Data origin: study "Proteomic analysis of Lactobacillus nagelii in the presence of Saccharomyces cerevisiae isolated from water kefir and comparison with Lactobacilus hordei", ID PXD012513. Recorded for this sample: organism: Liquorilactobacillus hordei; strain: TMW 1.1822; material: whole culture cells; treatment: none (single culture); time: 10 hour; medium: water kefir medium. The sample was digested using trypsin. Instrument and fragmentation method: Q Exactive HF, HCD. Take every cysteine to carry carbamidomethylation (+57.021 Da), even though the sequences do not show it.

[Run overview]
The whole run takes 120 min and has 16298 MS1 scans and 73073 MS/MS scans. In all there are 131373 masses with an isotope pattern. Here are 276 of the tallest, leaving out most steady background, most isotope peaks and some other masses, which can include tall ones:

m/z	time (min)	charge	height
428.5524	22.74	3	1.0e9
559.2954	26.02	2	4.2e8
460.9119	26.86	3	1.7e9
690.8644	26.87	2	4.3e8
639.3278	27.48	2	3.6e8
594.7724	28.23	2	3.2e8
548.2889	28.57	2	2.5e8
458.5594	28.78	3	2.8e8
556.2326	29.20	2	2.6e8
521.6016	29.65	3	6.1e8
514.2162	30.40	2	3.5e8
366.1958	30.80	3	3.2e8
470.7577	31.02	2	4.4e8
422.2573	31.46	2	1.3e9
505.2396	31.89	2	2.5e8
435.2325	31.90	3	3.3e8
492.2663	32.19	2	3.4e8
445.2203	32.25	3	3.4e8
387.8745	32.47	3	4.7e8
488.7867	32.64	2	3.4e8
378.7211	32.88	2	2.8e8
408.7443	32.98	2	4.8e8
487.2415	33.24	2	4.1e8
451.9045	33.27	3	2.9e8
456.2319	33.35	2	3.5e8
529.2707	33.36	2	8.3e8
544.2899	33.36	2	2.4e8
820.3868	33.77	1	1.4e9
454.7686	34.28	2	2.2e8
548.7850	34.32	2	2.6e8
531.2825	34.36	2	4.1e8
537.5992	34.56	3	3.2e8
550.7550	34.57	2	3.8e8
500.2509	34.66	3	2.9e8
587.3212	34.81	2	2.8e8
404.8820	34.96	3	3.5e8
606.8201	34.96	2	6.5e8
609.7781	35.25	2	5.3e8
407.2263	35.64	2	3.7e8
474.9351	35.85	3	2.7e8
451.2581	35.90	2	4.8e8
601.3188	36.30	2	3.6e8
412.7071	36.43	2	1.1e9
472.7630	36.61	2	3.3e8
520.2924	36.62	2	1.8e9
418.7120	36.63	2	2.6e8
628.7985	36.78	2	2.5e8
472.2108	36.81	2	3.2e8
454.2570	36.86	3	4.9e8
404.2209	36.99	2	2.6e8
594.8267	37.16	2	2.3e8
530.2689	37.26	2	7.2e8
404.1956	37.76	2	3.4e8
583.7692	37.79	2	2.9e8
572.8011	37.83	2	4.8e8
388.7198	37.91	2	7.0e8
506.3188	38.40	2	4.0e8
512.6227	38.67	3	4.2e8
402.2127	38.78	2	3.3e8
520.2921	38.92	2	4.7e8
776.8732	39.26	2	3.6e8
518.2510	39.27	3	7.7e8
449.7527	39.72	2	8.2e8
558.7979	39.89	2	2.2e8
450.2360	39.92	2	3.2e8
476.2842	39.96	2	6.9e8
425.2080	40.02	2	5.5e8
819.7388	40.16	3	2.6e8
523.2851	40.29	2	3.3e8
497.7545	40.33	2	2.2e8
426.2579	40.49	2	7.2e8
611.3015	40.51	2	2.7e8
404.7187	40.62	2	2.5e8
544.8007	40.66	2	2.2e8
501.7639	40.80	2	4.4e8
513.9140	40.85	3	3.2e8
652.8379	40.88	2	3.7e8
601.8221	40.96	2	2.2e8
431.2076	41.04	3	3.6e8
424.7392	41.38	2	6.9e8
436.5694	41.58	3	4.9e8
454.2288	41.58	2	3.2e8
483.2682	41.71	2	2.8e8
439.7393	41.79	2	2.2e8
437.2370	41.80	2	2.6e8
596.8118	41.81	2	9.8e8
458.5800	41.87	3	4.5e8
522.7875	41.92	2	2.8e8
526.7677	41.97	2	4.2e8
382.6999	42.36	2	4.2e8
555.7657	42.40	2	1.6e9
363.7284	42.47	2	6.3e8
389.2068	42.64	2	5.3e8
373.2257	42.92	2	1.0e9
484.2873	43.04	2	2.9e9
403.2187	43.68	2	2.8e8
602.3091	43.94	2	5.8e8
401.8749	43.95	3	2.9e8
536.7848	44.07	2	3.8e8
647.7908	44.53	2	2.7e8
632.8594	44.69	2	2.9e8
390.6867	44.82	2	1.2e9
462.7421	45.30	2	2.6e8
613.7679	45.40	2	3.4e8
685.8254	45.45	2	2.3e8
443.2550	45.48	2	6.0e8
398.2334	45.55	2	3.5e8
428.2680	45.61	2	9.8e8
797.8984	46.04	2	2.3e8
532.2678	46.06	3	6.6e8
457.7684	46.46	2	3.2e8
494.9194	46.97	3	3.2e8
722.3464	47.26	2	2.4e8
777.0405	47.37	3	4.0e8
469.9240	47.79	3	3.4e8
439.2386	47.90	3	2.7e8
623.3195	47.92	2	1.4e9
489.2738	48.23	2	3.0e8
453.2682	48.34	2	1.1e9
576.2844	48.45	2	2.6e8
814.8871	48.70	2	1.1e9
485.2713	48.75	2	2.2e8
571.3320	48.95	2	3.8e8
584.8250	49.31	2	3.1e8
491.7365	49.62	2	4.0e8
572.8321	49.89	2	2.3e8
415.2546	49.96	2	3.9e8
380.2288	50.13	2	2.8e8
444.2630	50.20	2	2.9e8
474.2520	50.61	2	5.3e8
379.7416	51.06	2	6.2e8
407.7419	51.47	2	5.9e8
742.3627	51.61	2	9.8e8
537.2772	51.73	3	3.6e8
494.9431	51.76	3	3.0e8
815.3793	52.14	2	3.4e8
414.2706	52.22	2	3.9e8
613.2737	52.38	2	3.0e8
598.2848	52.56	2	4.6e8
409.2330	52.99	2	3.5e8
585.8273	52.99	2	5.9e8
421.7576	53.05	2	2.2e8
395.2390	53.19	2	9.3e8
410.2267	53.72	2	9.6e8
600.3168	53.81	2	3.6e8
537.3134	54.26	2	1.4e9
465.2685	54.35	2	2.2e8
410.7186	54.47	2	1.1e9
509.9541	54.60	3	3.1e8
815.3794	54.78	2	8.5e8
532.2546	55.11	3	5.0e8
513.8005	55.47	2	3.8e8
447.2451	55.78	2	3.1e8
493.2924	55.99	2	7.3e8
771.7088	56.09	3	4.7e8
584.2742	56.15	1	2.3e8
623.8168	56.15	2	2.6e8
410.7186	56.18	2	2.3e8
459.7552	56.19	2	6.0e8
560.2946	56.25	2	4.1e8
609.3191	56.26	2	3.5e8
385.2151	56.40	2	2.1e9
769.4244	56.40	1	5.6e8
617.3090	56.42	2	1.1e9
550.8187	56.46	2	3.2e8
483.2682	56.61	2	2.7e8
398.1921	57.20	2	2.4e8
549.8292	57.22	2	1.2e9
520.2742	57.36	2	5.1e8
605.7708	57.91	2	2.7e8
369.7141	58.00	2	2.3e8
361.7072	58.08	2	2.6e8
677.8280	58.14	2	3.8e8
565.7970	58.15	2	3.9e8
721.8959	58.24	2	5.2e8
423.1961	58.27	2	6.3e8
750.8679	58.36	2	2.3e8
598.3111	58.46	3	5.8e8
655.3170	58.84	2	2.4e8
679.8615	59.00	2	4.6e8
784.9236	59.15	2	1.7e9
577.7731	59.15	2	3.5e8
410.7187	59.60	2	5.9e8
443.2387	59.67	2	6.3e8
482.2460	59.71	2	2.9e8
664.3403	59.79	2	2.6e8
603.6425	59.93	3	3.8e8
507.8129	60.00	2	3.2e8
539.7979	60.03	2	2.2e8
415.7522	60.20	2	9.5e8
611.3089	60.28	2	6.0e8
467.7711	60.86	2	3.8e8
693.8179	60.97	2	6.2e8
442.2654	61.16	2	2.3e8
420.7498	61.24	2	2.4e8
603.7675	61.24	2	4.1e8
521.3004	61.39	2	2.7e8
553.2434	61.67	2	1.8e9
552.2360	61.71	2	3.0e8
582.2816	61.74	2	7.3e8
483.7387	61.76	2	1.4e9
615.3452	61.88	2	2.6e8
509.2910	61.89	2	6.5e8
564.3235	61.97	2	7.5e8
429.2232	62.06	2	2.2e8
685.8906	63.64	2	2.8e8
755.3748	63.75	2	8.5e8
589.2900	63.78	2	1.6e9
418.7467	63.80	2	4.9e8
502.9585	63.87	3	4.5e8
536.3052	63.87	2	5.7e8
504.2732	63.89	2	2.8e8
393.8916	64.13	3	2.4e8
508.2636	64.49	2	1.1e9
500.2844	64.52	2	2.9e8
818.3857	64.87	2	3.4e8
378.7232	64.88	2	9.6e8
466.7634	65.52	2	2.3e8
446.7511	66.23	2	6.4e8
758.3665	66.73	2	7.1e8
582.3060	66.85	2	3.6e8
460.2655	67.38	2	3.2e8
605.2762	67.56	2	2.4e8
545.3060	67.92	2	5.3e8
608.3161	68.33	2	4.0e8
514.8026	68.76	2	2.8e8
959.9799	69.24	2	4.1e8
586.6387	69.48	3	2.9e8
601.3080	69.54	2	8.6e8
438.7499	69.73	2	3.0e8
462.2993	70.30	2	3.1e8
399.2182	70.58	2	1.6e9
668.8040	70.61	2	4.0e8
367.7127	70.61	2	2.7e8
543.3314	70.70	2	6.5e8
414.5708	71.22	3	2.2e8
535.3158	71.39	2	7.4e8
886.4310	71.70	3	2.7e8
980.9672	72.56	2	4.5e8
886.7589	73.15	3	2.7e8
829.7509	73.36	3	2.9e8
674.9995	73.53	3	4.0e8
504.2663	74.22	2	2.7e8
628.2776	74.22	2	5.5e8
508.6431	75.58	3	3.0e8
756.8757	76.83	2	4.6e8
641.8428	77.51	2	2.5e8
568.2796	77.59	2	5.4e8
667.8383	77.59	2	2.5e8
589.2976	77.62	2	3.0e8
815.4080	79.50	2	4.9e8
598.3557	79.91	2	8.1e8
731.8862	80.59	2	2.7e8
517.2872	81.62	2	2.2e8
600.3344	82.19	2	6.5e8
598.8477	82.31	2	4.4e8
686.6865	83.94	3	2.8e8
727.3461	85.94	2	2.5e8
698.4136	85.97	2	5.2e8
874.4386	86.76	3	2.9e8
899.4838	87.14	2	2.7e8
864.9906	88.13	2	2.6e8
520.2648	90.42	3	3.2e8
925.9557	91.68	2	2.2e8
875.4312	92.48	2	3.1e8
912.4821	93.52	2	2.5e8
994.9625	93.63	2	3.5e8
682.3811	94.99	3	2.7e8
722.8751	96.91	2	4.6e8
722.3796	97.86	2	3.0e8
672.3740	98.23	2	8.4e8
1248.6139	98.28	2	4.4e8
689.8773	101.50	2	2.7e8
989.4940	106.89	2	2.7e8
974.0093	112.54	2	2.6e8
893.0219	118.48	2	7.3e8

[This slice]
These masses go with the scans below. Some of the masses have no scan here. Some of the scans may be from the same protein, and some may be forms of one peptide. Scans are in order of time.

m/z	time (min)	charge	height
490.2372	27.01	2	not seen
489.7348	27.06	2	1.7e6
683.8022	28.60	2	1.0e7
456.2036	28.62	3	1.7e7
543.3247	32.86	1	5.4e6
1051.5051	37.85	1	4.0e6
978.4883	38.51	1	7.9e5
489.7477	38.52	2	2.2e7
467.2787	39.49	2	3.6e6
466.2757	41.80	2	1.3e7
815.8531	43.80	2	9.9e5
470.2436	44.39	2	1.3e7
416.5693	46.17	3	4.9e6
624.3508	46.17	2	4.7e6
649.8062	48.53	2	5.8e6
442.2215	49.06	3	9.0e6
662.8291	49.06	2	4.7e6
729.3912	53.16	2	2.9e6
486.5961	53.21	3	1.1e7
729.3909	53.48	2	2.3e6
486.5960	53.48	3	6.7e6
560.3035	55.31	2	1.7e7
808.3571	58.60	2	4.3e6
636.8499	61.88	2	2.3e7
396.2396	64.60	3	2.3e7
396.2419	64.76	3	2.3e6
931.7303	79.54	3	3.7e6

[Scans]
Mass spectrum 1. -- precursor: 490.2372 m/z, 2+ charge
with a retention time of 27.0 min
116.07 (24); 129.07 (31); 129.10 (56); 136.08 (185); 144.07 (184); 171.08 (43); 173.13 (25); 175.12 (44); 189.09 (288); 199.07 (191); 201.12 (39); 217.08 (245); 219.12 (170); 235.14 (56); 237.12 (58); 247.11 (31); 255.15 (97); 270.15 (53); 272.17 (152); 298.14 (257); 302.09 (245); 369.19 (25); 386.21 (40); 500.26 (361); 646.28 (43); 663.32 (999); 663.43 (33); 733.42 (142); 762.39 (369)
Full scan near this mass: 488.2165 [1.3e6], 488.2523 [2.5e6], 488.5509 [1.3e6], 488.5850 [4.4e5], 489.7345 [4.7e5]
Best hit: DTVYNNPR at M+1
Assignment confidence: 99%
From: Dipeptidase (BSQ49_05420, A0A3Q8CXH2, Liquorilactobacillus hordei)
Peaks accounted for: 136.08 -> Y immonium, 173.13 -> internal TV-CO, 175.12 -> y(1), 189.09 -> a(2), 199.07 -> b(2)-H2O, 201.12 -> internal TV, 217.08 -> b(2), 255.15 -> y(2)-NH3, 272.17 -> y(2), 298.14 -> b(3)-H2O, 369.19 -> y(3)-NH3, 386.21 -> y(3), 500.26 -> y(4), 663.32 -> y(5), 762.39 -> y(6)

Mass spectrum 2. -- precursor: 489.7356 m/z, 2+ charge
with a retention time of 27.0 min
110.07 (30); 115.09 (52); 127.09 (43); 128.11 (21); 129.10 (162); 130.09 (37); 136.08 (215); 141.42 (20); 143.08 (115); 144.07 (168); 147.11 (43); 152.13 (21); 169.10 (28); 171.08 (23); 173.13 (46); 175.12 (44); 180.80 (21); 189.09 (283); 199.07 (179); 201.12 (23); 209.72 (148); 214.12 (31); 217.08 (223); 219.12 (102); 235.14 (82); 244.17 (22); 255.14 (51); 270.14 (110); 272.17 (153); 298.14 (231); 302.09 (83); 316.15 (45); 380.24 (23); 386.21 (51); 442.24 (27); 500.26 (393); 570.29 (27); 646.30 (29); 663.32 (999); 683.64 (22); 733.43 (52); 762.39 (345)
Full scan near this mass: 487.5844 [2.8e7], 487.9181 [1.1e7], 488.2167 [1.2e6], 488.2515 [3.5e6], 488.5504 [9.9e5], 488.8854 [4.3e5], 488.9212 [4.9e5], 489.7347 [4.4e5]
Best hit: DTVYNNPR
Assignment confidence: 99%
From: Dipeptidase (BSQ49_05420, A0A3Q8CXH2, Liquorilactobacillus hordei)
Peaks accounted for: 136.08 -> Y immonium, 175.12 -> y(1), 189.09 -> a(2), 199.07 -> b(2)-H2O, 217.08 -> b(2), 255.14 -> y(2)-NH3, 272.17 -> y(2), 298.14 -> b(3)-H2O, 316.15 -> b(3), 386.21 -> y(3), 500.26 -> y(4), 646.30 -> y(5)-NH3, 663.32 -> y(5), 762.39 -> y(6)

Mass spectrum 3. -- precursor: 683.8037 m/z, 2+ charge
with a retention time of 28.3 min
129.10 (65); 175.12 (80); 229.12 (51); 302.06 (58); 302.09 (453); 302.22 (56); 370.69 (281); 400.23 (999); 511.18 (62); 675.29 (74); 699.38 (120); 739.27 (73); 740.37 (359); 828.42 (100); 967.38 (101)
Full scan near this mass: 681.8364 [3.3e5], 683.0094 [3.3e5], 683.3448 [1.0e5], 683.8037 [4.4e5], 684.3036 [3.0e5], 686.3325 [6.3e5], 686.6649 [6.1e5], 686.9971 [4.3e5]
Best hit: NDDGHEALDPQR
Assignment confidence: 90%
From: Dipeptidase (BSQ49_05420, A0A3Q8CXH2, Liquorilactobacillus hordei)
Peaks accounted for: 175.12 -> y(1), 400.23 -> y(3), 675.29 -> precursor-NH3^2, 699.38 -> y(6), 739.27 -> b(7), 828.42 -> y(7), 967.38 -> b(9)

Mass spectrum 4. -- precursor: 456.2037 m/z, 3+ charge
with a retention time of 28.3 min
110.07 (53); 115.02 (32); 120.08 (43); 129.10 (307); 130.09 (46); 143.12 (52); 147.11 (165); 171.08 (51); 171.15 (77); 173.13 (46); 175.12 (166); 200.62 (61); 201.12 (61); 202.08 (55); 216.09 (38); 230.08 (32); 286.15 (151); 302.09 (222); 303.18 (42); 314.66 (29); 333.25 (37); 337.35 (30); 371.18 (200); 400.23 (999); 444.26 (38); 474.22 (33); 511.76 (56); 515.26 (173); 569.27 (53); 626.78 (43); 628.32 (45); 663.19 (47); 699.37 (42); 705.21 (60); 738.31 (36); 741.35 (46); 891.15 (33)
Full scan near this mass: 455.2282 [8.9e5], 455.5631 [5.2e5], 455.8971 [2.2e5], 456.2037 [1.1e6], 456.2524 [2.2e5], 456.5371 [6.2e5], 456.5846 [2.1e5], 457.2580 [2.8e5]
Best hit: NDDGHEALDPQR
Assignment confidence: 99%
From: Dipeptidase (BSQ49_05420, A0A3Q8CXH2, Liquorilactobacillus hordei)
Peaks accounted for: 110.07 -> H immonium, 175.12 -> y(1), 200.62 -> y(3)^2, 202.08 -> a(2), 230.08 -> b(2), 303.18 -> y(2), 400.23 -> y(3), 511.76 -> y(9)^2, 515.26 -> y(4), 569.27 -> y(10)^2, 626.78 -> y(11)^2

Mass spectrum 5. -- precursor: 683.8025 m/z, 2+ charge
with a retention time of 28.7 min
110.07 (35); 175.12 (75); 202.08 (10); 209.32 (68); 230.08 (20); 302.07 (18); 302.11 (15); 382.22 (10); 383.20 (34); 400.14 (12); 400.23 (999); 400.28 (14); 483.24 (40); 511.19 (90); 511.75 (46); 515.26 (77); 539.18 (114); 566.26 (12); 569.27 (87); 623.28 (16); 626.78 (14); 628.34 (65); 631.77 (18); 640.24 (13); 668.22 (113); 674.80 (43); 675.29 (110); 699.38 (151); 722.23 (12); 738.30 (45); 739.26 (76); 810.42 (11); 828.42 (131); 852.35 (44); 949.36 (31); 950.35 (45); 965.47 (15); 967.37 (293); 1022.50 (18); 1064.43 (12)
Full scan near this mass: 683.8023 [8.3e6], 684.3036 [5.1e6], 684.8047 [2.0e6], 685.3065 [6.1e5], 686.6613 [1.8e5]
Same neutral mass as scan 4, in a different charge state and at about the same time. Recurring here: that scan's b(2), y(1), y(3), y(4), y(9)^2, y(10)^2 and y(11)^2.
Best hit: NDDGHEALDPQR
Assignment confidence: 99%
From: Dipeptidase (BSQ49_05420, A0A3Q8CXH2, Liquorilactobacillus hordei)
Peaks accounted for: 110.07 -> H immonium, 175.12 -> y(1), 202.08 -> a(2), 230.08 -> b(2), 382.22 -> y(3)-H2O, 383.20 -> y(3)-NH3, 400.23 -> y(3), 483.24 -> y(8)^2, 511.19 -> a(5), 511.75 -> y(9)^2, 515.26 -> y(4), 539.18 -> b(5), 569.27 -> y(10)^2, 626.78 -> y(11)^2, 628.34 -> y(5), 668.22 -> b(6), 674.80 -> precursor-H2O^2, 675.29 -> precursor-NH3^2, 699.38 -> y(6), 722.23 -> b(7)-NH3, 739.26 -> b(7), 828.42 -> y(7), 852.35 -> b(8), 949.36 -> b(9)-H2O, 950.35 -> b(9)-NH3, 965.47 -> y(8), 967.37 -> b(9), 1022.50 -> y(9), 1064.43 -> b(10)

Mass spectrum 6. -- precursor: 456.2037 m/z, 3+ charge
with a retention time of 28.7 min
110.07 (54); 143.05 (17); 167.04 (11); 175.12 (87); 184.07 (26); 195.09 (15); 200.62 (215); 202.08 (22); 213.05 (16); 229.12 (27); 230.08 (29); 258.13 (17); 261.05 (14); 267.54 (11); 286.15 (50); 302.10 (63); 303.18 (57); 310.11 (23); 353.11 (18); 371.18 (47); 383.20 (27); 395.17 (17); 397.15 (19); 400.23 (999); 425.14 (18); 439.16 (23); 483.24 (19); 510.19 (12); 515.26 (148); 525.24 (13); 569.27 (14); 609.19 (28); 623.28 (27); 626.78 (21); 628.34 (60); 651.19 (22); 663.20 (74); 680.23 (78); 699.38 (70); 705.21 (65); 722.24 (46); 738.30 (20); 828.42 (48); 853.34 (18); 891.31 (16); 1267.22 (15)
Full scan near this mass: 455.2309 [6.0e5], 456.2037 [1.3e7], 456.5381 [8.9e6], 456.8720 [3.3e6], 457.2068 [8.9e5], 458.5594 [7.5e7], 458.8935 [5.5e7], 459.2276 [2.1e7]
Same precursor as scan 4 and at about the same time. The peaks in common include scan 4's b(2), y(1), y(2), y(3), y(3)^2, y(4), y(10)^2 and y(11)^2.
Best hit: NDDGHEALDPQR
Assignment confidence: 99%
From: Dipeptidase (BSQ49_05420, A0A3Q8CXH2, Liquorilactobacillus hordei)
Peaks accounted for: 110.07 -> H immonium, 175.12 -> y(1), 195.09 -> internal GH, 200.62 -> y(3)^2, 202.08 -> a(2), 213.05 -> b(2)-NH3, 229.12 -> internal LD, 230.08 -> b(2), 258.13 -> y(4)^2, 303.18 -> y(2), 310.11 -> internal DGH, 383.20 -> y(3)-NH3, 395.17 -> internal GHEA, 400.23 -> y(3), 425.14 -> internal DDGH, 439.16 -> internal DGHE, 483.24 -> y(8)^2, 515.26 -> y(4), 569.27 -> y(10)^2, 626.78 -> y(11)^2, 628.34 -> y(5), 651.19 -> b(6)-NH3, 699.38 -> y(6), 722.24 -> b(7)-NH3, 828.42 -> y(7)

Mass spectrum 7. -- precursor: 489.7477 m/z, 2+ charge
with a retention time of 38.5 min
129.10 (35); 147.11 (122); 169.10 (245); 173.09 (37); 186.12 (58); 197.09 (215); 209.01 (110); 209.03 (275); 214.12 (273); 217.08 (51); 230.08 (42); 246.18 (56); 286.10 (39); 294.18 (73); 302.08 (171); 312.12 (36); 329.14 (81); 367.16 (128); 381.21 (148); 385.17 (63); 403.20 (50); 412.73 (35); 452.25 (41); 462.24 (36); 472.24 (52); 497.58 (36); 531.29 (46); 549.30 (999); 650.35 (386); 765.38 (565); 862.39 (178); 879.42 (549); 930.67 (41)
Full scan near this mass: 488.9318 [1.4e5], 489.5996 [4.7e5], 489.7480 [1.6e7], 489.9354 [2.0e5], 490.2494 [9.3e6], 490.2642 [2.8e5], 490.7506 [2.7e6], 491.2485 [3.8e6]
Best hit: VNDTPASFK
Assignment confidence: 99%
From: Dipeptidase (BSQ49_05420, A0A3Q8CXH2, Liquorilactobacillus hordei)
Peaks accounted for: 129.10 -> y(1)-H2O, 147.11 -> y(1), 169.10 -> internal PA, 186.12 -> a(2), 197.09 -> b(2)-NH3, 214.12 -> b(2), 217.08 -> internal DT, 230.08 -> internal ND, 294.18 -> y(2), 312.12 -> b(3)-NH3, 329.14 -> b(3), 381.21 -> y(3), 385.17 -> internal DTPA, 403.20 -> internal PASF, 452.25 -> y(4), 531.29 -> y(5)-H2O, 549.30 -> y(5), 650.35 -> y(6), 765.38 -> y(7), 862.39 -> y(8)-NH3, 879.42 -> y(8)

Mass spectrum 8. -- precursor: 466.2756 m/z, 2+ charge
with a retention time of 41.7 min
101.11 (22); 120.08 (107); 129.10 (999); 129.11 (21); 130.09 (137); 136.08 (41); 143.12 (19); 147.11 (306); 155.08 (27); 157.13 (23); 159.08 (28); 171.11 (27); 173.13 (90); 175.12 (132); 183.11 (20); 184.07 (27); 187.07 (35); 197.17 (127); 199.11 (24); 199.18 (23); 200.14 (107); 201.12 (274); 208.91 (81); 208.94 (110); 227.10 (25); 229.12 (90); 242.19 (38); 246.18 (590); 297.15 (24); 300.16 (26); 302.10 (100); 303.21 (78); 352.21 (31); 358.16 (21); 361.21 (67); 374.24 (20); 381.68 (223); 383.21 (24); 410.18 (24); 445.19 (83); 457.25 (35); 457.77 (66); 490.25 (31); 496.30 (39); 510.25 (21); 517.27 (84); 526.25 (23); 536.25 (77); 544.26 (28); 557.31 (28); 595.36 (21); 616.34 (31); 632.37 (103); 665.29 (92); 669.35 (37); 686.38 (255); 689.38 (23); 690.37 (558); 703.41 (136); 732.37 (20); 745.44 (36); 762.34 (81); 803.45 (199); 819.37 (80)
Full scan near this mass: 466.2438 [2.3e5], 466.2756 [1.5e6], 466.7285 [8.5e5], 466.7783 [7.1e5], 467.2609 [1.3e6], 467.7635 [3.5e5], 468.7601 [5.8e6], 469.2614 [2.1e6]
Best hit: KISIEDVK
Assignment confidence: 99%
From: Dipeptidase (BSQ49_05420, A0A3Q8CXH2, Liquorilactobacillus hordei)
Peaks accounted for: 101.11 -> a(1), 129.10 -> y(1)-H2O, 130.09 -> y(1)-NH3, 147.11 -> y(1), 242.19 -> b(2), 246.18 -> y(2), 358.16 -> internal IED, 361.21 -> y(3), 445.19 -> internal SIED, 457.77 -> precursor-NH3^2, 490.25 -> y(4), 669.35 -> b(6)-NH3, 686.38 -> b(6), 690.37 -> y(6), 803.45 -> y(7)
Another precursor seems to contribute: LGPEEMTR, 2+, precursor 466.73. Ions: 171.11 -> b(2), 175.12 -> y(1), 526.25 -> b(5), 536.25 -> y(4), 665.29 -> y(5), 762.34 -> y(6), 819.37 -> y(7)

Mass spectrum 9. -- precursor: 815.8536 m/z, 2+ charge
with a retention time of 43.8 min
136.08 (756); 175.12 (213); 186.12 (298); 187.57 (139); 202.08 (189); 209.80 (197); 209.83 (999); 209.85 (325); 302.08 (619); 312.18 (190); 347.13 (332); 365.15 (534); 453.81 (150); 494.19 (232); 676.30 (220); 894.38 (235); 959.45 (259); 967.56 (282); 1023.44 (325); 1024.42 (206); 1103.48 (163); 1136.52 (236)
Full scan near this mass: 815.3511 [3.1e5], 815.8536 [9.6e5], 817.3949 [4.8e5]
Best hit: NSYELEAM(ox)SNYHR at M+1
Assignment confidence: 99%
From: Dipeptidase (BSQ49_05420, A0A3Q8CXH2, Liquorilactobacillus hordei)
Peaks accounted for: 136.08 -> Y immonium, 175.12 -> y(1), 202.08 -> b(2), 312.18 -> y(2), 347.13 -> b(3)-H2O, 365.15 -> b(3), 494.19 -> b(4), 676.30 -> y(5), 894.38 -> y(7), 1023.44 -> y(8), 1136.52 -> y(9)

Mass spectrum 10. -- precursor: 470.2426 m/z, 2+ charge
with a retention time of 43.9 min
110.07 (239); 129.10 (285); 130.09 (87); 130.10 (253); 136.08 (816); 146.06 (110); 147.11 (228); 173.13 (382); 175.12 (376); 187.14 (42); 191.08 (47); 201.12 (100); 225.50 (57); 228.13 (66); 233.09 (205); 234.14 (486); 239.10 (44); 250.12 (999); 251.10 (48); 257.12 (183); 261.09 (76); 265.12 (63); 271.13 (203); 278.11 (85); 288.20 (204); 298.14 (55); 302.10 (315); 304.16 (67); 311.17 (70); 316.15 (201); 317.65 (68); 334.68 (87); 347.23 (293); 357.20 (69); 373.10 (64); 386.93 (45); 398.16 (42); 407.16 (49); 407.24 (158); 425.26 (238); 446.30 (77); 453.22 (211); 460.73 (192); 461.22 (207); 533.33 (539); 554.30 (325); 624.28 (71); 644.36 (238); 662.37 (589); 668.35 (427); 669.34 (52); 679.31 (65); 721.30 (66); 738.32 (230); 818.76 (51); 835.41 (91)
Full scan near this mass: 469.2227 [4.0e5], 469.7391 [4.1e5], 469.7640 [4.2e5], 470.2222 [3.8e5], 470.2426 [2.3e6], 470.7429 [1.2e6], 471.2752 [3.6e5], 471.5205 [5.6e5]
Best hit: NYESVISK
Assignment confidence: 99%
From: Dipeptidase (BSQ49_05420, A0A3Q8CXH2, Liquorilactobacillus hordei)
Peaks accounted for: 129.10 -> y(1)-H2O, 130.09 -> y(1)-NH3, 136.08 -> Y immonium, 147.11 -> y(1), 173.13 -> internal IS-CO, 201.12 -> internal IS, 234.14 -> y(2), 250.12 -> a(2), 261.09 -> b(2)-NH3, 278.11 -> b(2), 298.14 -> internal ESV-H2O, 316.15 -> internal ESV, 347.23 -> y(3), 407.16 -> b(3), 446.30 -> y(4), 533.33 -> y(5), 644.36 -> y(6)-H2O, 662.37 -> y(6)

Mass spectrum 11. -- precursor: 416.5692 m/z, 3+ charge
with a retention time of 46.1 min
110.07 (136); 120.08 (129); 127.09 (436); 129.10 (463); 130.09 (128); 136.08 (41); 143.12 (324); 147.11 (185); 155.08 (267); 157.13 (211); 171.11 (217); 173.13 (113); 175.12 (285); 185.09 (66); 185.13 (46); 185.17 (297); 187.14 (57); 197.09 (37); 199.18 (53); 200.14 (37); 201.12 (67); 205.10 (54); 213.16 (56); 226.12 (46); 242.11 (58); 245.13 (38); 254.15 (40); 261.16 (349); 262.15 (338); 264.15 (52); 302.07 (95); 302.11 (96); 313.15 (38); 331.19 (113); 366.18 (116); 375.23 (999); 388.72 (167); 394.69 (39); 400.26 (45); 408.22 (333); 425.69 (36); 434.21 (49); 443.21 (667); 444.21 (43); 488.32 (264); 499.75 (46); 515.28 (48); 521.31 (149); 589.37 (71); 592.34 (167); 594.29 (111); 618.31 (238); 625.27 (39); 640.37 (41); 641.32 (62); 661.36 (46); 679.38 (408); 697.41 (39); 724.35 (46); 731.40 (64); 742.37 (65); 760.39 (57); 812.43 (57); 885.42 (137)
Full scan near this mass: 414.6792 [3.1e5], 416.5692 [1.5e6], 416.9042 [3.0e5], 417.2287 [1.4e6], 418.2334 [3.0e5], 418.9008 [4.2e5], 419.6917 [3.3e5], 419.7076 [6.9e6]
Best hit: KASIDGSTIISR
Assignment confidence: 99%
From: Dipeptidase (BSQ49_05420, A0A3Q8CXH2, Liquorilactobacillus hordei)
Peaks accounted for: 175.12 -> y(1), 200.14 -> b(2), 245.13 -> y(2)-NH3, 262.15 -> y(2), 375.23 -> y(3), 400.26 -> b(4), 488.32 -> y(4), 515.28 -> b(5), 589.37 -> y(5), 641.32 -> b(7)-H2O, 742.37 -> b(8)-H2O, 760.39 -> b(8)

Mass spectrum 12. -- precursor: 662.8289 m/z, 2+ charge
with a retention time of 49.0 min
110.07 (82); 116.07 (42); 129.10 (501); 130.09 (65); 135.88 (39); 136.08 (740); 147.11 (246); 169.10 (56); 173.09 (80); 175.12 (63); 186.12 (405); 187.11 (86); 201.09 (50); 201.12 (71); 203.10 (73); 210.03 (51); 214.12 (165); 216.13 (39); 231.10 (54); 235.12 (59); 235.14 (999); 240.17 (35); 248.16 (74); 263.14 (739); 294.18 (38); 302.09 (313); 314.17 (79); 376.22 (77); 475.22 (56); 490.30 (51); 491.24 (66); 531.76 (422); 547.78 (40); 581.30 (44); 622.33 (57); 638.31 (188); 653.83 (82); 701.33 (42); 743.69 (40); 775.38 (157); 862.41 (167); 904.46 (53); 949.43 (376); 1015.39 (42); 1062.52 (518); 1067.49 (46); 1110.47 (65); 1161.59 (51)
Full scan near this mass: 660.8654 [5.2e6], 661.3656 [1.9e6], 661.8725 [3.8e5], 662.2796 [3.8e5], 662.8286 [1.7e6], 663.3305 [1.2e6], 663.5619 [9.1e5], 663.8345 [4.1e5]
Best hit: YVLSSHFENTK
Assignment confidence: 99%
From: Dipeptidase (BSQ49_05420, A0A3Q8CXH2, Liquorilactobacillus hordei)
Peaks accounted for: 110.07 -> H immonium, 129.10 -> y(1)-H2O, 130.09 -> y(1)-NH3, 136.08 -> Y immonium, 147.11 -> y(1), 201.12 -> internal LS, 235.14 -> a(2), 248.16 -> y(2), 263.14 -> b(2), 376.22 -> b(3), 475.22 -> y(8)^2, 491.24 -> y(4), 531.76 -> y(9)^2, 581.30 -> y(10)^2, 638.31 -> y(5), 653.83 -> precursor-H2O^2, 775.38 -> y(6), 862.41 -> y(7), 949.43 -> y(8), 1062.52 -> y(9), 1161.59 -> y(10)

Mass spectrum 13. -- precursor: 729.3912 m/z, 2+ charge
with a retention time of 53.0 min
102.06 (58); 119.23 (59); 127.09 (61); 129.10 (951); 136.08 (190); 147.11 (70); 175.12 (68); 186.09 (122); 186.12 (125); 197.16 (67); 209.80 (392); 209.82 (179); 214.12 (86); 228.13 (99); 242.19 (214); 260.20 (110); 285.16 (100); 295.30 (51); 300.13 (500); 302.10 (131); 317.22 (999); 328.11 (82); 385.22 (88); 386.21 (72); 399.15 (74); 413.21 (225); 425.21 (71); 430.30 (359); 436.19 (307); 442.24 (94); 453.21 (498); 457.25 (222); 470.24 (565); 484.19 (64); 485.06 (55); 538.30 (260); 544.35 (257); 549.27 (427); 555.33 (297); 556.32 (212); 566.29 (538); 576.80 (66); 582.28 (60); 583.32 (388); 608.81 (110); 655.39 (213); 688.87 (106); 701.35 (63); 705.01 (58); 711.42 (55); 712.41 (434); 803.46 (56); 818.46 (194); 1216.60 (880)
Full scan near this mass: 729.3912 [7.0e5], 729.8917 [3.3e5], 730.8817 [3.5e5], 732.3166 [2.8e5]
Best hit: KIPDDAYVVAPNR
Assignment confidence: 99%
From: Dipeptidase (BSQ49_05420, A0A3Q8CXH2, Liquorilactobacillus hordei)
Peaks accounted for: 136.08 -> Y immonium, 175.12 -> y(1), 242.19 -> b(2), 328.11 -> internal PDD, 386.21 -> y(3), 399.15 -> internal PDDA, 457.25 -> y(4), 556.32 -> y(5), 576.80 -> b(11)-NH3^2, 608.81 -> y(11)^2, 655.39 -> y(6), 818.46 -> y(7), 1216.60 -> y(11)

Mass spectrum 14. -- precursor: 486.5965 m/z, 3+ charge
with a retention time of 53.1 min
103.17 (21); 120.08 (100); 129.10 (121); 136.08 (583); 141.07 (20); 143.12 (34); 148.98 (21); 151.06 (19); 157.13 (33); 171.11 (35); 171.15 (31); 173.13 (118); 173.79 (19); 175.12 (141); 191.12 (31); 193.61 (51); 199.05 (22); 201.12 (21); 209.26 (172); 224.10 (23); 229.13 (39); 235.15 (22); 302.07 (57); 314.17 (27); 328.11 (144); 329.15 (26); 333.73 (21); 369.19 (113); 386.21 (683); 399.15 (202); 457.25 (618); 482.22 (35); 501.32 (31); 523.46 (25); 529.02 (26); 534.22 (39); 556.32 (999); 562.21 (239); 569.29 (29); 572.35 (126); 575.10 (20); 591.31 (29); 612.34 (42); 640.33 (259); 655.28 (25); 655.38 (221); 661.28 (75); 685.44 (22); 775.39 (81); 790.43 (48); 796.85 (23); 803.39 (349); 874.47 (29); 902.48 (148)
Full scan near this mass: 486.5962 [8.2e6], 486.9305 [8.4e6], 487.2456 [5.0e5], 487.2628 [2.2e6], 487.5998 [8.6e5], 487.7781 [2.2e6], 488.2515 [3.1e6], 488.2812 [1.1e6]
The same neutral mass as scan 13, in a different charge state and at about the same time. The peaks in common include that scan's y(1), y(3), y(4), y(5) and y(6).
Best hit: KIPDDAYVVAPNR
Assignment confidence: 99%
From: Dipeptidase (BSQ49_05420, A0A3Q8CXH2, Liquorilactobacillus hordei)
Peaks accounted for: 136.08 -> Y immonium, 143.12 -> internal VA-CO, 171.11 -> internal VA, 175.12 -> y(1), 193.61 -> y(3)^2, 229.13 -> y(4)^2, 328.11 -> internal PDD, 369.19 -> y(3)-NH3, 386.21 -> y(3), 399.15 -> internal PDDA, 457.25 -> y(4), 556.32 -> y(5), 562.21 -> internal PDDAY, 569.29 -> b(5), 612.34 -> a(6), 640.33 -> b(6), 655.38 -> y(6), 661.28 -> internal PDDAYV, 775.39 -> a(7), 803.39 -> b(7)

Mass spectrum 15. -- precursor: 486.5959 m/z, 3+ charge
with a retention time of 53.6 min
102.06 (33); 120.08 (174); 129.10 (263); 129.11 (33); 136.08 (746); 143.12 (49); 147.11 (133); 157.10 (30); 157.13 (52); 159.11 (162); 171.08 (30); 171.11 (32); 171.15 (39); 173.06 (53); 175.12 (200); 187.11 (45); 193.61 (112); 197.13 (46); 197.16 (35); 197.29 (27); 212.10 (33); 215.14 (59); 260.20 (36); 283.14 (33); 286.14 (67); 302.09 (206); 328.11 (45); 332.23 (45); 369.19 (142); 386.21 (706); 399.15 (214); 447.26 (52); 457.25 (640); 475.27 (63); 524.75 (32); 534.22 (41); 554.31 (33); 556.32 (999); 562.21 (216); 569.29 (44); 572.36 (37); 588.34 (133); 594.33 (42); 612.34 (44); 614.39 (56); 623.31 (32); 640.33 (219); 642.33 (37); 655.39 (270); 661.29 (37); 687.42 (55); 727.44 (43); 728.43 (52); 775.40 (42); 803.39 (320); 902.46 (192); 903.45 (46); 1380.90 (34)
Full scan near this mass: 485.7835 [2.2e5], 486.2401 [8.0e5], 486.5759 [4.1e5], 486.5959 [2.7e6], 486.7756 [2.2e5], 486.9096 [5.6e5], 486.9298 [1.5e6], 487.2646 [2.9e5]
Same precursor as scan 14 and at about the same time. Shared peaks include that scan's b(6), b(7), y(1), y(3), y(3)^2, y(4), y(5) and y(6).
Best hit: KIPDDAYVVAPNR
Assignment confidence: 99%
From: Dipeptidase (BSQ49_05420, A0A3Q8CXH2, Liquorilactobacillus hordei)
Peaks accounted for: 129.11 -> R immonium, 136.08 -> Y immonium, 143.12 -> internal VA-CO, 171.11 -> internal VA, 175.12 -> y(1), 193.61 -> y(3)^2, 212.10 -> internal PN, 283.14 -> internal APN, 328.11 -> internal PDD, 369.19 -> y(3)-NH3, 386.21 -> y(3), 399.15 -> internal PDDA, 457.25 -> y(4), 556.32 -> y(5), 569.29 -> b(5), 623.31 -> b(6)-NH3, 640.33 -> b(6), 642.33 -> b(12)^2, 655.39 -> y(6), 661.29 -> internal PDDAYV, 775.40 -> a(7), 803.39 -> b(7), 902.46 -> b(8)

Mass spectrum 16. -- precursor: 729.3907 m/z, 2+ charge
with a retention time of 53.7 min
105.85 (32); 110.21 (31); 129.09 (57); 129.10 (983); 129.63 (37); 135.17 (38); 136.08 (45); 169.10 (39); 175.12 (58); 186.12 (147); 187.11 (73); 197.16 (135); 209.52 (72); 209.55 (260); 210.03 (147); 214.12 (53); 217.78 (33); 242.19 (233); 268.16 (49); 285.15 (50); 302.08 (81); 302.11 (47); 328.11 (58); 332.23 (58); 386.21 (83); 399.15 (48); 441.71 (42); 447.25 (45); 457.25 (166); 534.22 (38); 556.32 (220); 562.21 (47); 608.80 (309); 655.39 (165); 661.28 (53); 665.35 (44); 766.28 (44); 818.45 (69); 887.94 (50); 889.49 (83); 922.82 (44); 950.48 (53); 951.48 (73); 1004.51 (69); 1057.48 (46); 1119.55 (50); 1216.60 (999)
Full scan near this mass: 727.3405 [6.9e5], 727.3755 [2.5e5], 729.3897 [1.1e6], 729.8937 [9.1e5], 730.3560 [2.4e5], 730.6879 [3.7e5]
The same neutral mass as scan 14, in a different charge state. Shared peaks include scan 14's y(1), y(3), y(4), y(5) and y(6).
Best hit: KIPDDAYVVAPNR
Assignment confidence: 99%
From: Dipeptidase (BSQ49_05420, A0A3Q8CXH2, Liquorilactobacillus hordei)
Peaks accounted for: 136.08 -> Y immonium, 169.10 -> internal AP, 175.12 -> y(1), 242.19 -> b(2), 328.11 -> internal PDD, 386.21 -> y(3), 399.15 -> internal PDDA, 457.25 -> y(4), 556.32 -> y(5), 562.21 -> internal PDDAY, 608.80 -> y(11)^2, 655.39 -> y(6), 661.28 -> internal PDDAYV, 818.45 -> y(7), 889.49 -> y(8), 1004.51 -> y(9), 1119.55 -> y(10), 1216.60 -> y(11)

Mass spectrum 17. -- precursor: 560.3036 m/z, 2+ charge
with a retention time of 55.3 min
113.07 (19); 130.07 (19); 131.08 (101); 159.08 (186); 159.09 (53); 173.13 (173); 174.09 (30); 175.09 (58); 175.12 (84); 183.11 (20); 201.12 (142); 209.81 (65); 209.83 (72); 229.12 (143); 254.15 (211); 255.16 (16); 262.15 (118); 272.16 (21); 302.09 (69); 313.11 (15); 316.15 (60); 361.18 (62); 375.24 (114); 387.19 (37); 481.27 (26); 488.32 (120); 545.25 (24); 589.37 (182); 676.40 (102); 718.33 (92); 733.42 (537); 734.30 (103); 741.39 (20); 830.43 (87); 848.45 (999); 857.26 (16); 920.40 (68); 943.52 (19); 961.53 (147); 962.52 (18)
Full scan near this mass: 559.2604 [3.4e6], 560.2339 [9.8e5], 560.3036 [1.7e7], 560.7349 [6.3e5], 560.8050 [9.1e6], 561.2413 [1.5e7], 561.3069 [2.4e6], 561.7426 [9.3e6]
Compared with scan 11, this peptide measures about 128.09 Da lighter. Recurring here: that scan's y(1), y(2), y(3), y(4) and y(5). Moved by the same mass: scan 11's b(4) to 272.16 (b(3) here), b(5) to 387.19 (b(4) here).
Best hit: ASIDGSTIISR
Assignment confidence: 99%
From: Dipeptidase (BSQ49_05420, A0A3Q8CXH2, Liquorilactobacillus hordei)
Peaks accounted for: 131.08 -> a(2), 159.08 -> b(2), 173.13 -> internal SI-CO, 175.12 -> y(1), 183.11 -> internal SI-H2O, 201.12 -> internal SI, 229.12 -> internal ID, 254.15 -> b(3)-H2O, 262.15 -> y(2), 272.16 -> b(3), 316.15 -> internal SID, 375.24 -> y(3), 387.19 -> b(4), 481.27 -> y(9)^2, 488.32 -> y(4), 589.37 -> y(5), 676.40 -> y(6), 733.42 -> y(7), 830.43 -> y(8)-H2O, 848.45 -> y(8), 943.52 -> y(9)-H2O, 961.53 -> y(9)

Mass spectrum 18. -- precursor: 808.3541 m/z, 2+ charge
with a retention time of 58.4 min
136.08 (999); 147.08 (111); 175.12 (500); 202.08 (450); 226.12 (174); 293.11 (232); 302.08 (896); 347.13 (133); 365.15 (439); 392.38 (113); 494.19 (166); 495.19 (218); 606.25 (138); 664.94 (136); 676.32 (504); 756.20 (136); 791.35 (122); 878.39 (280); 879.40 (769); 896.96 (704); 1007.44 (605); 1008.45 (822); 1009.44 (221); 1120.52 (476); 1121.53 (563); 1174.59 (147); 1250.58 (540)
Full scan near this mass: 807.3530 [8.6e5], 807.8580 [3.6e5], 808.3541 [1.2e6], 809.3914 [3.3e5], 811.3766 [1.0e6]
Best hit: NSYELEAMSNYHR at M+2
Assignment confidence: 99%
From: Dipeptidase (BSQ49_05420, A0A3Q8CXH2, Liquorilactobacillus hordei)
Peaks accounted for: 136.08 -> Y immonium, 175.12 -> y(1), 202.08 -> b(2), 293.11 -> internal YE, 347.13 -> b(3)-H2O, 365.15 -> b(3), 494.19 -> b(4), 676.32 -> y(5), 878.39 -> y(7), 879.40 -> y(7) M+1, 1007.44 -> y(8), 1008.45 -> y(8) M+1, 1120.52 -> y(9), 1121.53 -> y(9) M+1

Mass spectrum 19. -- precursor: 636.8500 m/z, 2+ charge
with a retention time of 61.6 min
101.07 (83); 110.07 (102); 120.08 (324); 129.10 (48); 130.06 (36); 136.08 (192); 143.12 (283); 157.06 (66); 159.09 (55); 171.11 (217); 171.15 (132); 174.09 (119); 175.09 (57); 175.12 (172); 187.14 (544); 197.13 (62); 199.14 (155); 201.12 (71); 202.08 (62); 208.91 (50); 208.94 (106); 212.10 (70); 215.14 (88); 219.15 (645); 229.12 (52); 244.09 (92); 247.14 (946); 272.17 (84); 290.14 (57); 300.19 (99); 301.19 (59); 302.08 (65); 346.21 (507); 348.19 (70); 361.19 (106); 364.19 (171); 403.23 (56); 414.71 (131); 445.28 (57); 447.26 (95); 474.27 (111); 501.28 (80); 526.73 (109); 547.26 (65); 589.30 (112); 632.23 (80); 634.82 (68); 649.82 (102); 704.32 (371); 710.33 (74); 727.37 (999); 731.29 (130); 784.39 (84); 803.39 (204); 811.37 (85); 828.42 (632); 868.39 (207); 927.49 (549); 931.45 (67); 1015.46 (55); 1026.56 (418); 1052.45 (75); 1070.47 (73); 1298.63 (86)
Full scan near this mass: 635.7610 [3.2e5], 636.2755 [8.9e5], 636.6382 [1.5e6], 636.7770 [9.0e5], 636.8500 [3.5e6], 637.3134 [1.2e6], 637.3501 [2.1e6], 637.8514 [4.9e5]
Best hit: FVVVTPETQPR
Assignment confidence: 99%
From: Dipeptidase (BSQ49_05420, A0A3Q8CXH2, Liquorilactobacillus hordei)
Peaks accounted for: 101.07 -> Q immonium, 120.08 -> F immonium, 171.15 -> internal VV-CO, 175.12 -> y(1), 199.14 -> internal VV, 201.12 -> internal VT, 219.15 -> a(2), 247.14 -> b(2), 300.19 -> internal VVT, 346.21 -> b(3), 364.19 -> y(6)^2, 414.71 -> y(7)^2, 445.28 -> b(4), 501.28 -> y(4), 727.37 -> y(6), 828.42 -> y(7), 927.49 -> y(8), 1026.56 -> y(9)

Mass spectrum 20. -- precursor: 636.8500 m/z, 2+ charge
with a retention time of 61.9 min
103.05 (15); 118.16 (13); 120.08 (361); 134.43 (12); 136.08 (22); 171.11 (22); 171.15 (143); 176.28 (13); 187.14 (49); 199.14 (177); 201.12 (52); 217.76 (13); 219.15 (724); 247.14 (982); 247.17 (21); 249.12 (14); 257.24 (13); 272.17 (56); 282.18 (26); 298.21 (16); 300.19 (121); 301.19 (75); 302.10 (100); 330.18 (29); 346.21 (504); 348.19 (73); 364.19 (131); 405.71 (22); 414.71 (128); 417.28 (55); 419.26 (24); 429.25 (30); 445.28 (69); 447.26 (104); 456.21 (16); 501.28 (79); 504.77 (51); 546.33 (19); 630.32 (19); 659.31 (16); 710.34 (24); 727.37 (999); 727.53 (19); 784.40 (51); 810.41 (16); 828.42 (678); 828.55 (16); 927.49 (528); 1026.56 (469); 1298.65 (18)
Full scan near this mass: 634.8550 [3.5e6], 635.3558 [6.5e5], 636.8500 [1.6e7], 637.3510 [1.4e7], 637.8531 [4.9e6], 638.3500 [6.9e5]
The same precursor as scan 19 and at about the same time. Recurring here: that scan's b(4), y(4), y(6), y(6)^2, y(7), y(7)^2, y(8) and y(9).
Best hit: FVVVTPETQPR
Assignment confidence: 99%
From: Dipeptidase (BSQ49_05420, A0A3Q8CXH2, Liquorilactobacillus hordei)
Peaks accounted for: 120.08 -> F immonium, 171.15 -> internal VV-CO, 199.14 -> internal VV, 201.12 -> internal VT, 219.15 -> a(2), 247.14 -> b(2), 272.17 -> y(2), 282.18 -> internal VVT-H2O, 298.21 -> internal VVV, 300.19 -> internal VVT, 346.21 -> b(3), 364.19 -> y(6)^2, 405.71 -> y(7)-H2O^2, 414.71 -> y(7)^2, 417.28 -> a(4), 445.28 -> b(4), 456.21 -> internal PETQ, 501.28 -> y(4), 504.77 -> y(9)-H2O^2, 546.33 -> b(5), 630.32 -> y(5), 710.34 -> y(6)-NH3, 727.37 -> y(6), 810.41 -> y(7)-H2O, 828.42 -> y(7), 927.49 -> y(8), 1026.56 -> y(9)

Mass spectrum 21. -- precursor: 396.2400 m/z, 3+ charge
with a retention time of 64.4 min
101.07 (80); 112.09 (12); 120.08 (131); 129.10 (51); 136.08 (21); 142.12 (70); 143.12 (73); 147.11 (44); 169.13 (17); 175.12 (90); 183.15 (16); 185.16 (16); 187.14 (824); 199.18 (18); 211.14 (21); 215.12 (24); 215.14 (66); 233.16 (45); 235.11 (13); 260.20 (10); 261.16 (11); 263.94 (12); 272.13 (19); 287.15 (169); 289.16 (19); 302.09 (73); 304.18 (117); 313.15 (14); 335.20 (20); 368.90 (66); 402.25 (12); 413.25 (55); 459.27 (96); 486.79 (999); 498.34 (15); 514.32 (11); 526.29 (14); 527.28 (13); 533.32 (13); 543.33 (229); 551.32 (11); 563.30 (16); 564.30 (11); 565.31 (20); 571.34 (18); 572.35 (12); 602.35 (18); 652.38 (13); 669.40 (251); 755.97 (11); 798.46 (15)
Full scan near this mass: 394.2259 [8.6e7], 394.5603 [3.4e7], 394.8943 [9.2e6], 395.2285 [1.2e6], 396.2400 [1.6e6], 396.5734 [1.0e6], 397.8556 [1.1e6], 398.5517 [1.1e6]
Best hit: TLFRPIGINR
Assignment confidence: 99%
From: Dipeptidase (BSQ49_05420, A0A3Q8CXH2, Liquorilactobacillus hordei)
Peaks accounted for: 112.09 -> R-NH3 immonium, 120.08 -> F immonium, 175.12 -> y(1), 183.15 -> internal PI-CO, 187.14 -> a(2), 211.14 -> internal PI, 215.14 -> b(2), 233.16 -> internal LF-CO, 261.16 -> internal LF, 272.13 -> y(2)-NH3, 289.16 -> y(2), 304.18 -> internal FR, 335.20 -> y(6)^2, 402.25 -> y(3), 413.25 -> y(7)^2, 459.27 -> y(4), 486.79 -> y(8)^2, 514.32 -> internal LFRP, 543.33 -> y(9)^2, 572.35 -> y(5), 652.38 -> y(6)-NH3, 669.40 -> y(6)

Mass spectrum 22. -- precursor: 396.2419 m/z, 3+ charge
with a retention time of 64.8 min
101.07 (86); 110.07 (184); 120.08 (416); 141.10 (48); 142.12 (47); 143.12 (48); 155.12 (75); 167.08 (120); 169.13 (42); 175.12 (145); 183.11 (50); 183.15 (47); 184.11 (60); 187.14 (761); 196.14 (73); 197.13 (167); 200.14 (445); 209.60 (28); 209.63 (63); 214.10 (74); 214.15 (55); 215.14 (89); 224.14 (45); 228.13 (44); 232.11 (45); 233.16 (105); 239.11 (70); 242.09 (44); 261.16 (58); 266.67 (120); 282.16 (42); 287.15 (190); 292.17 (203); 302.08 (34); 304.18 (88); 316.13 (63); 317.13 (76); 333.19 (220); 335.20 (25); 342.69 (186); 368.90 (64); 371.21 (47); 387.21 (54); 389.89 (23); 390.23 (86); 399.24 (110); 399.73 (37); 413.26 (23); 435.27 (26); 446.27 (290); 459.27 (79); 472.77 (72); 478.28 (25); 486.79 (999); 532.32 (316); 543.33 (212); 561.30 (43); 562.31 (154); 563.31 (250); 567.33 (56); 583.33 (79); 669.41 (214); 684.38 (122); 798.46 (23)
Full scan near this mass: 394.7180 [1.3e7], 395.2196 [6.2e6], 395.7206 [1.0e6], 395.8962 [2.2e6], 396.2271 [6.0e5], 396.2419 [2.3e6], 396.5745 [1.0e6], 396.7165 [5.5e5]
The same precursor as scan 21 and at about the same time. The peaks in common include scan 21's b(2), y(1), y(4), y(6), y(6)^2, y(7)^2, y(8)^2 and y(9)^2.
Best hit: TLFRPIGINR
Assignment confidence: 90%
From: Dipeptidase (BSQ49_05420, A0A3Q8CXH2, Liquorilactobacillus hordei)
Peaks accounted for: 120.08 -> F immonium, 175.12 -> y(1), 187.14 -> a(2), 197.13 -> b(2)-H2O, 215.14 -> b(2), 335.20 -> y(6)^2, 413.26 -> y(7)^2, 459.27 -> y(4), 478.28 -> y(8)-NH3^2, 486.79 -> y(8)^2, 543.33 -> y(9)^2, 669.41 -> y(6)
Another precursor seems to contribute: QLFLTHISAR, 3+, precursor 395.90. Ions: 333.19 -> y(3), 446.27 -> y(4), 583.33 -> y(5), 684.38 -> y(6)

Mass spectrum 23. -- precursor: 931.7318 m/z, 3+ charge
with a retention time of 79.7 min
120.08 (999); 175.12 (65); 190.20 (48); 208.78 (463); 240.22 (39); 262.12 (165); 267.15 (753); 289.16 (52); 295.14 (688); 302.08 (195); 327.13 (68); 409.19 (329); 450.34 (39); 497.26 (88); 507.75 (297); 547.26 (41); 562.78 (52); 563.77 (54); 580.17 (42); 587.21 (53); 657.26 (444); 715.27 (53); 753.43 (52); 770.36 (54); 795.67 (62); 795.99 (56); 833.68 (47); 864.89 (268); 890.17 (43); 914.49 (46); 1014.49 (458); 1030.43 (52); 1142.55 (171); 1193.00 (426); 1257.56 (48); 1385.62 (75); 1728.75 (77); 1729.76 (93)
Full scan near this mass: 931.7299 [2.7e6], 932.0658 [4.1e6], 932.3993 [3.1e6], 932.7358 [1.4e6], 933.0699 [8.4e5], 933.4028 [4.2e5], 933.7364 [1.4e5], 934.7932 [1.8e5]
Best hit: FFNPDNTNDPMDQDQPFICHANR
Assignment confidence: 99%
From: Dipeptidase (BSQ49_05420, A0A3Q8CXH2, Liquorilactobacillus hordei)
Peaks accounted for: 120.08 -> F immonium, 175.12 -> y(1), 262.12 -> internal FN, 267.15 -> a(2), 289.16 -> y(2), 295.14 -> b(2), 327.13 -> internal NPD, 409.19 -> b(3), 497.26 -> y(4), 507.75 -> y(8)^2, 587.21 -> internal PMDQD, 715.27 -> internal PMDQDQ, 770.36 -> y(6), 795.67 -> y(20)^3, 833.68 -> y(21)^3, 864.89 -> y(14)^2, 1014.49 -> y(8), 1142.55 -> y(9), 1193.00 -> y(20)^2, 1257.56 -> y(10), 1385.62 -> y(11), 1728.75 -> y(14), 1729.76 -> y(14) M+1

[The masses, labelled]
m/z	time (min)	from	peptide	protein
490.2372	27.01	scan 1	DTVYNNPR at M+1	Dipeptidase (A0A3Q8CXH2)
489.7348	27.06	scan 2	DTVYNNPR	Dipeptidase (A0A3Q8CXH2)
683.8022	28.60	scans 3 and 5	NDDGHEALDPQR	Dipeptidase (A0A3Q8CXH2)
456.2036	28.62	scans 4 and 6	NDDGHEALDPQR	Dipeptidase (A0A3Q8CXH2)
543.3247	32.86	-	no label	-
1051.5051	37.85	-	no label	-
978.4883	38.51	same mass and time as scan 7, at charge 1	VNDTPASFK	Dipeptidase (A0A3Q8CXH2)
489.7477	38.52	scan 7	VNDTPASFK	Dipeptidase (A0A3Q8CXH2)
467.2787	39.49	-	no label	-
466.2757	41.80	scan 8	KISIEDVK	Dipeptidase (A0A3Q8CXH2)
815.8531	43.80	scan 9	NSYELEAM(ox)SNYHR at M+1	Dipeptidase (A0A3Q8CXH2)
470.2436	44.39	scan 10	NYESVISK	Dipeptidase (A0A3Q8CXH2)
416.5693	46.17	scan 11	KASIDGSTIISR	Dipeptidase (A0A3Q8CXH2)
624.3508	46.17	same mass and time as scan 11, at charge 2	KASIDGSTIISR	Dipeptidase (A0A3Q8CXH2)
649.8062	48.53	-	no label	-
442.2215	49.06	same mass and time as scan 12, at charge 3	YVLSSHFENTK	Dipeptidase (A0A3Q8CXH2)
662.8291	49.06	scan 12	YVLSSHFENTK	Dipeptidase (A0A3Q8CXH2)
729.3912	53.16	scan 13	KIPDDAYVVAPNR	Dipeptidase (A0A3Q8CXH2)
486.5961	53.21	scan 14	KIPDDAYVVAPNR	Dipeptidase (A0A3Q8CXH2)
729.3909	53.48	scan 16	KIPDDAYVVAPNR	Dipeptidase (A0A3Q8CXH2)
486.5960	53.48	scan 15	KIPDDAYVVAPNR	Dipeptidase (A0A3Q8CXH2)
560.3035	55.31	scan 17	ASIDGSTIISR	Dipeptidase (A0A3Q8CXH2)
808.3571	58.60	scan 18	NSYELEAMSNYHR at M+2	Dipeptidase (A0A3Q8CXH2)
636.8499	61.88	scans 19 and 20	FVVVTPETQPR	Dipeptidase (A0A3Q8CXH2)
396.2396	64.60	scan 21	TLFRPIGINR	Dipeptidase (A0A3Q8CXH2)
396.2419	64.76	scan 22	TLFRPIGINR	Dipeptidase (A0A3Q8CXH2)
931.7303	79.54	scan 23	FFNPDNTNDPMDQDQPFICHANR	Dipeptidase (A0A3Q8CXH2)

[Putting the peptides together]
- Scans 1, 2, 3, 4, 5, 6, 7, 8, 9, 10, 11, 12, 13, 14, 15, 16, 17, 18, 19, 20, 21, 22 and 23: 13 peptides of Dipeptidase (BSQ49_05420, A0A3Q8CXH2, Liquorilactobacillus hordei). These scans cover residues 17-59, 180-192, 240-247, 254-295, 308-317, 357-365 and 399-411 of its 469 residues.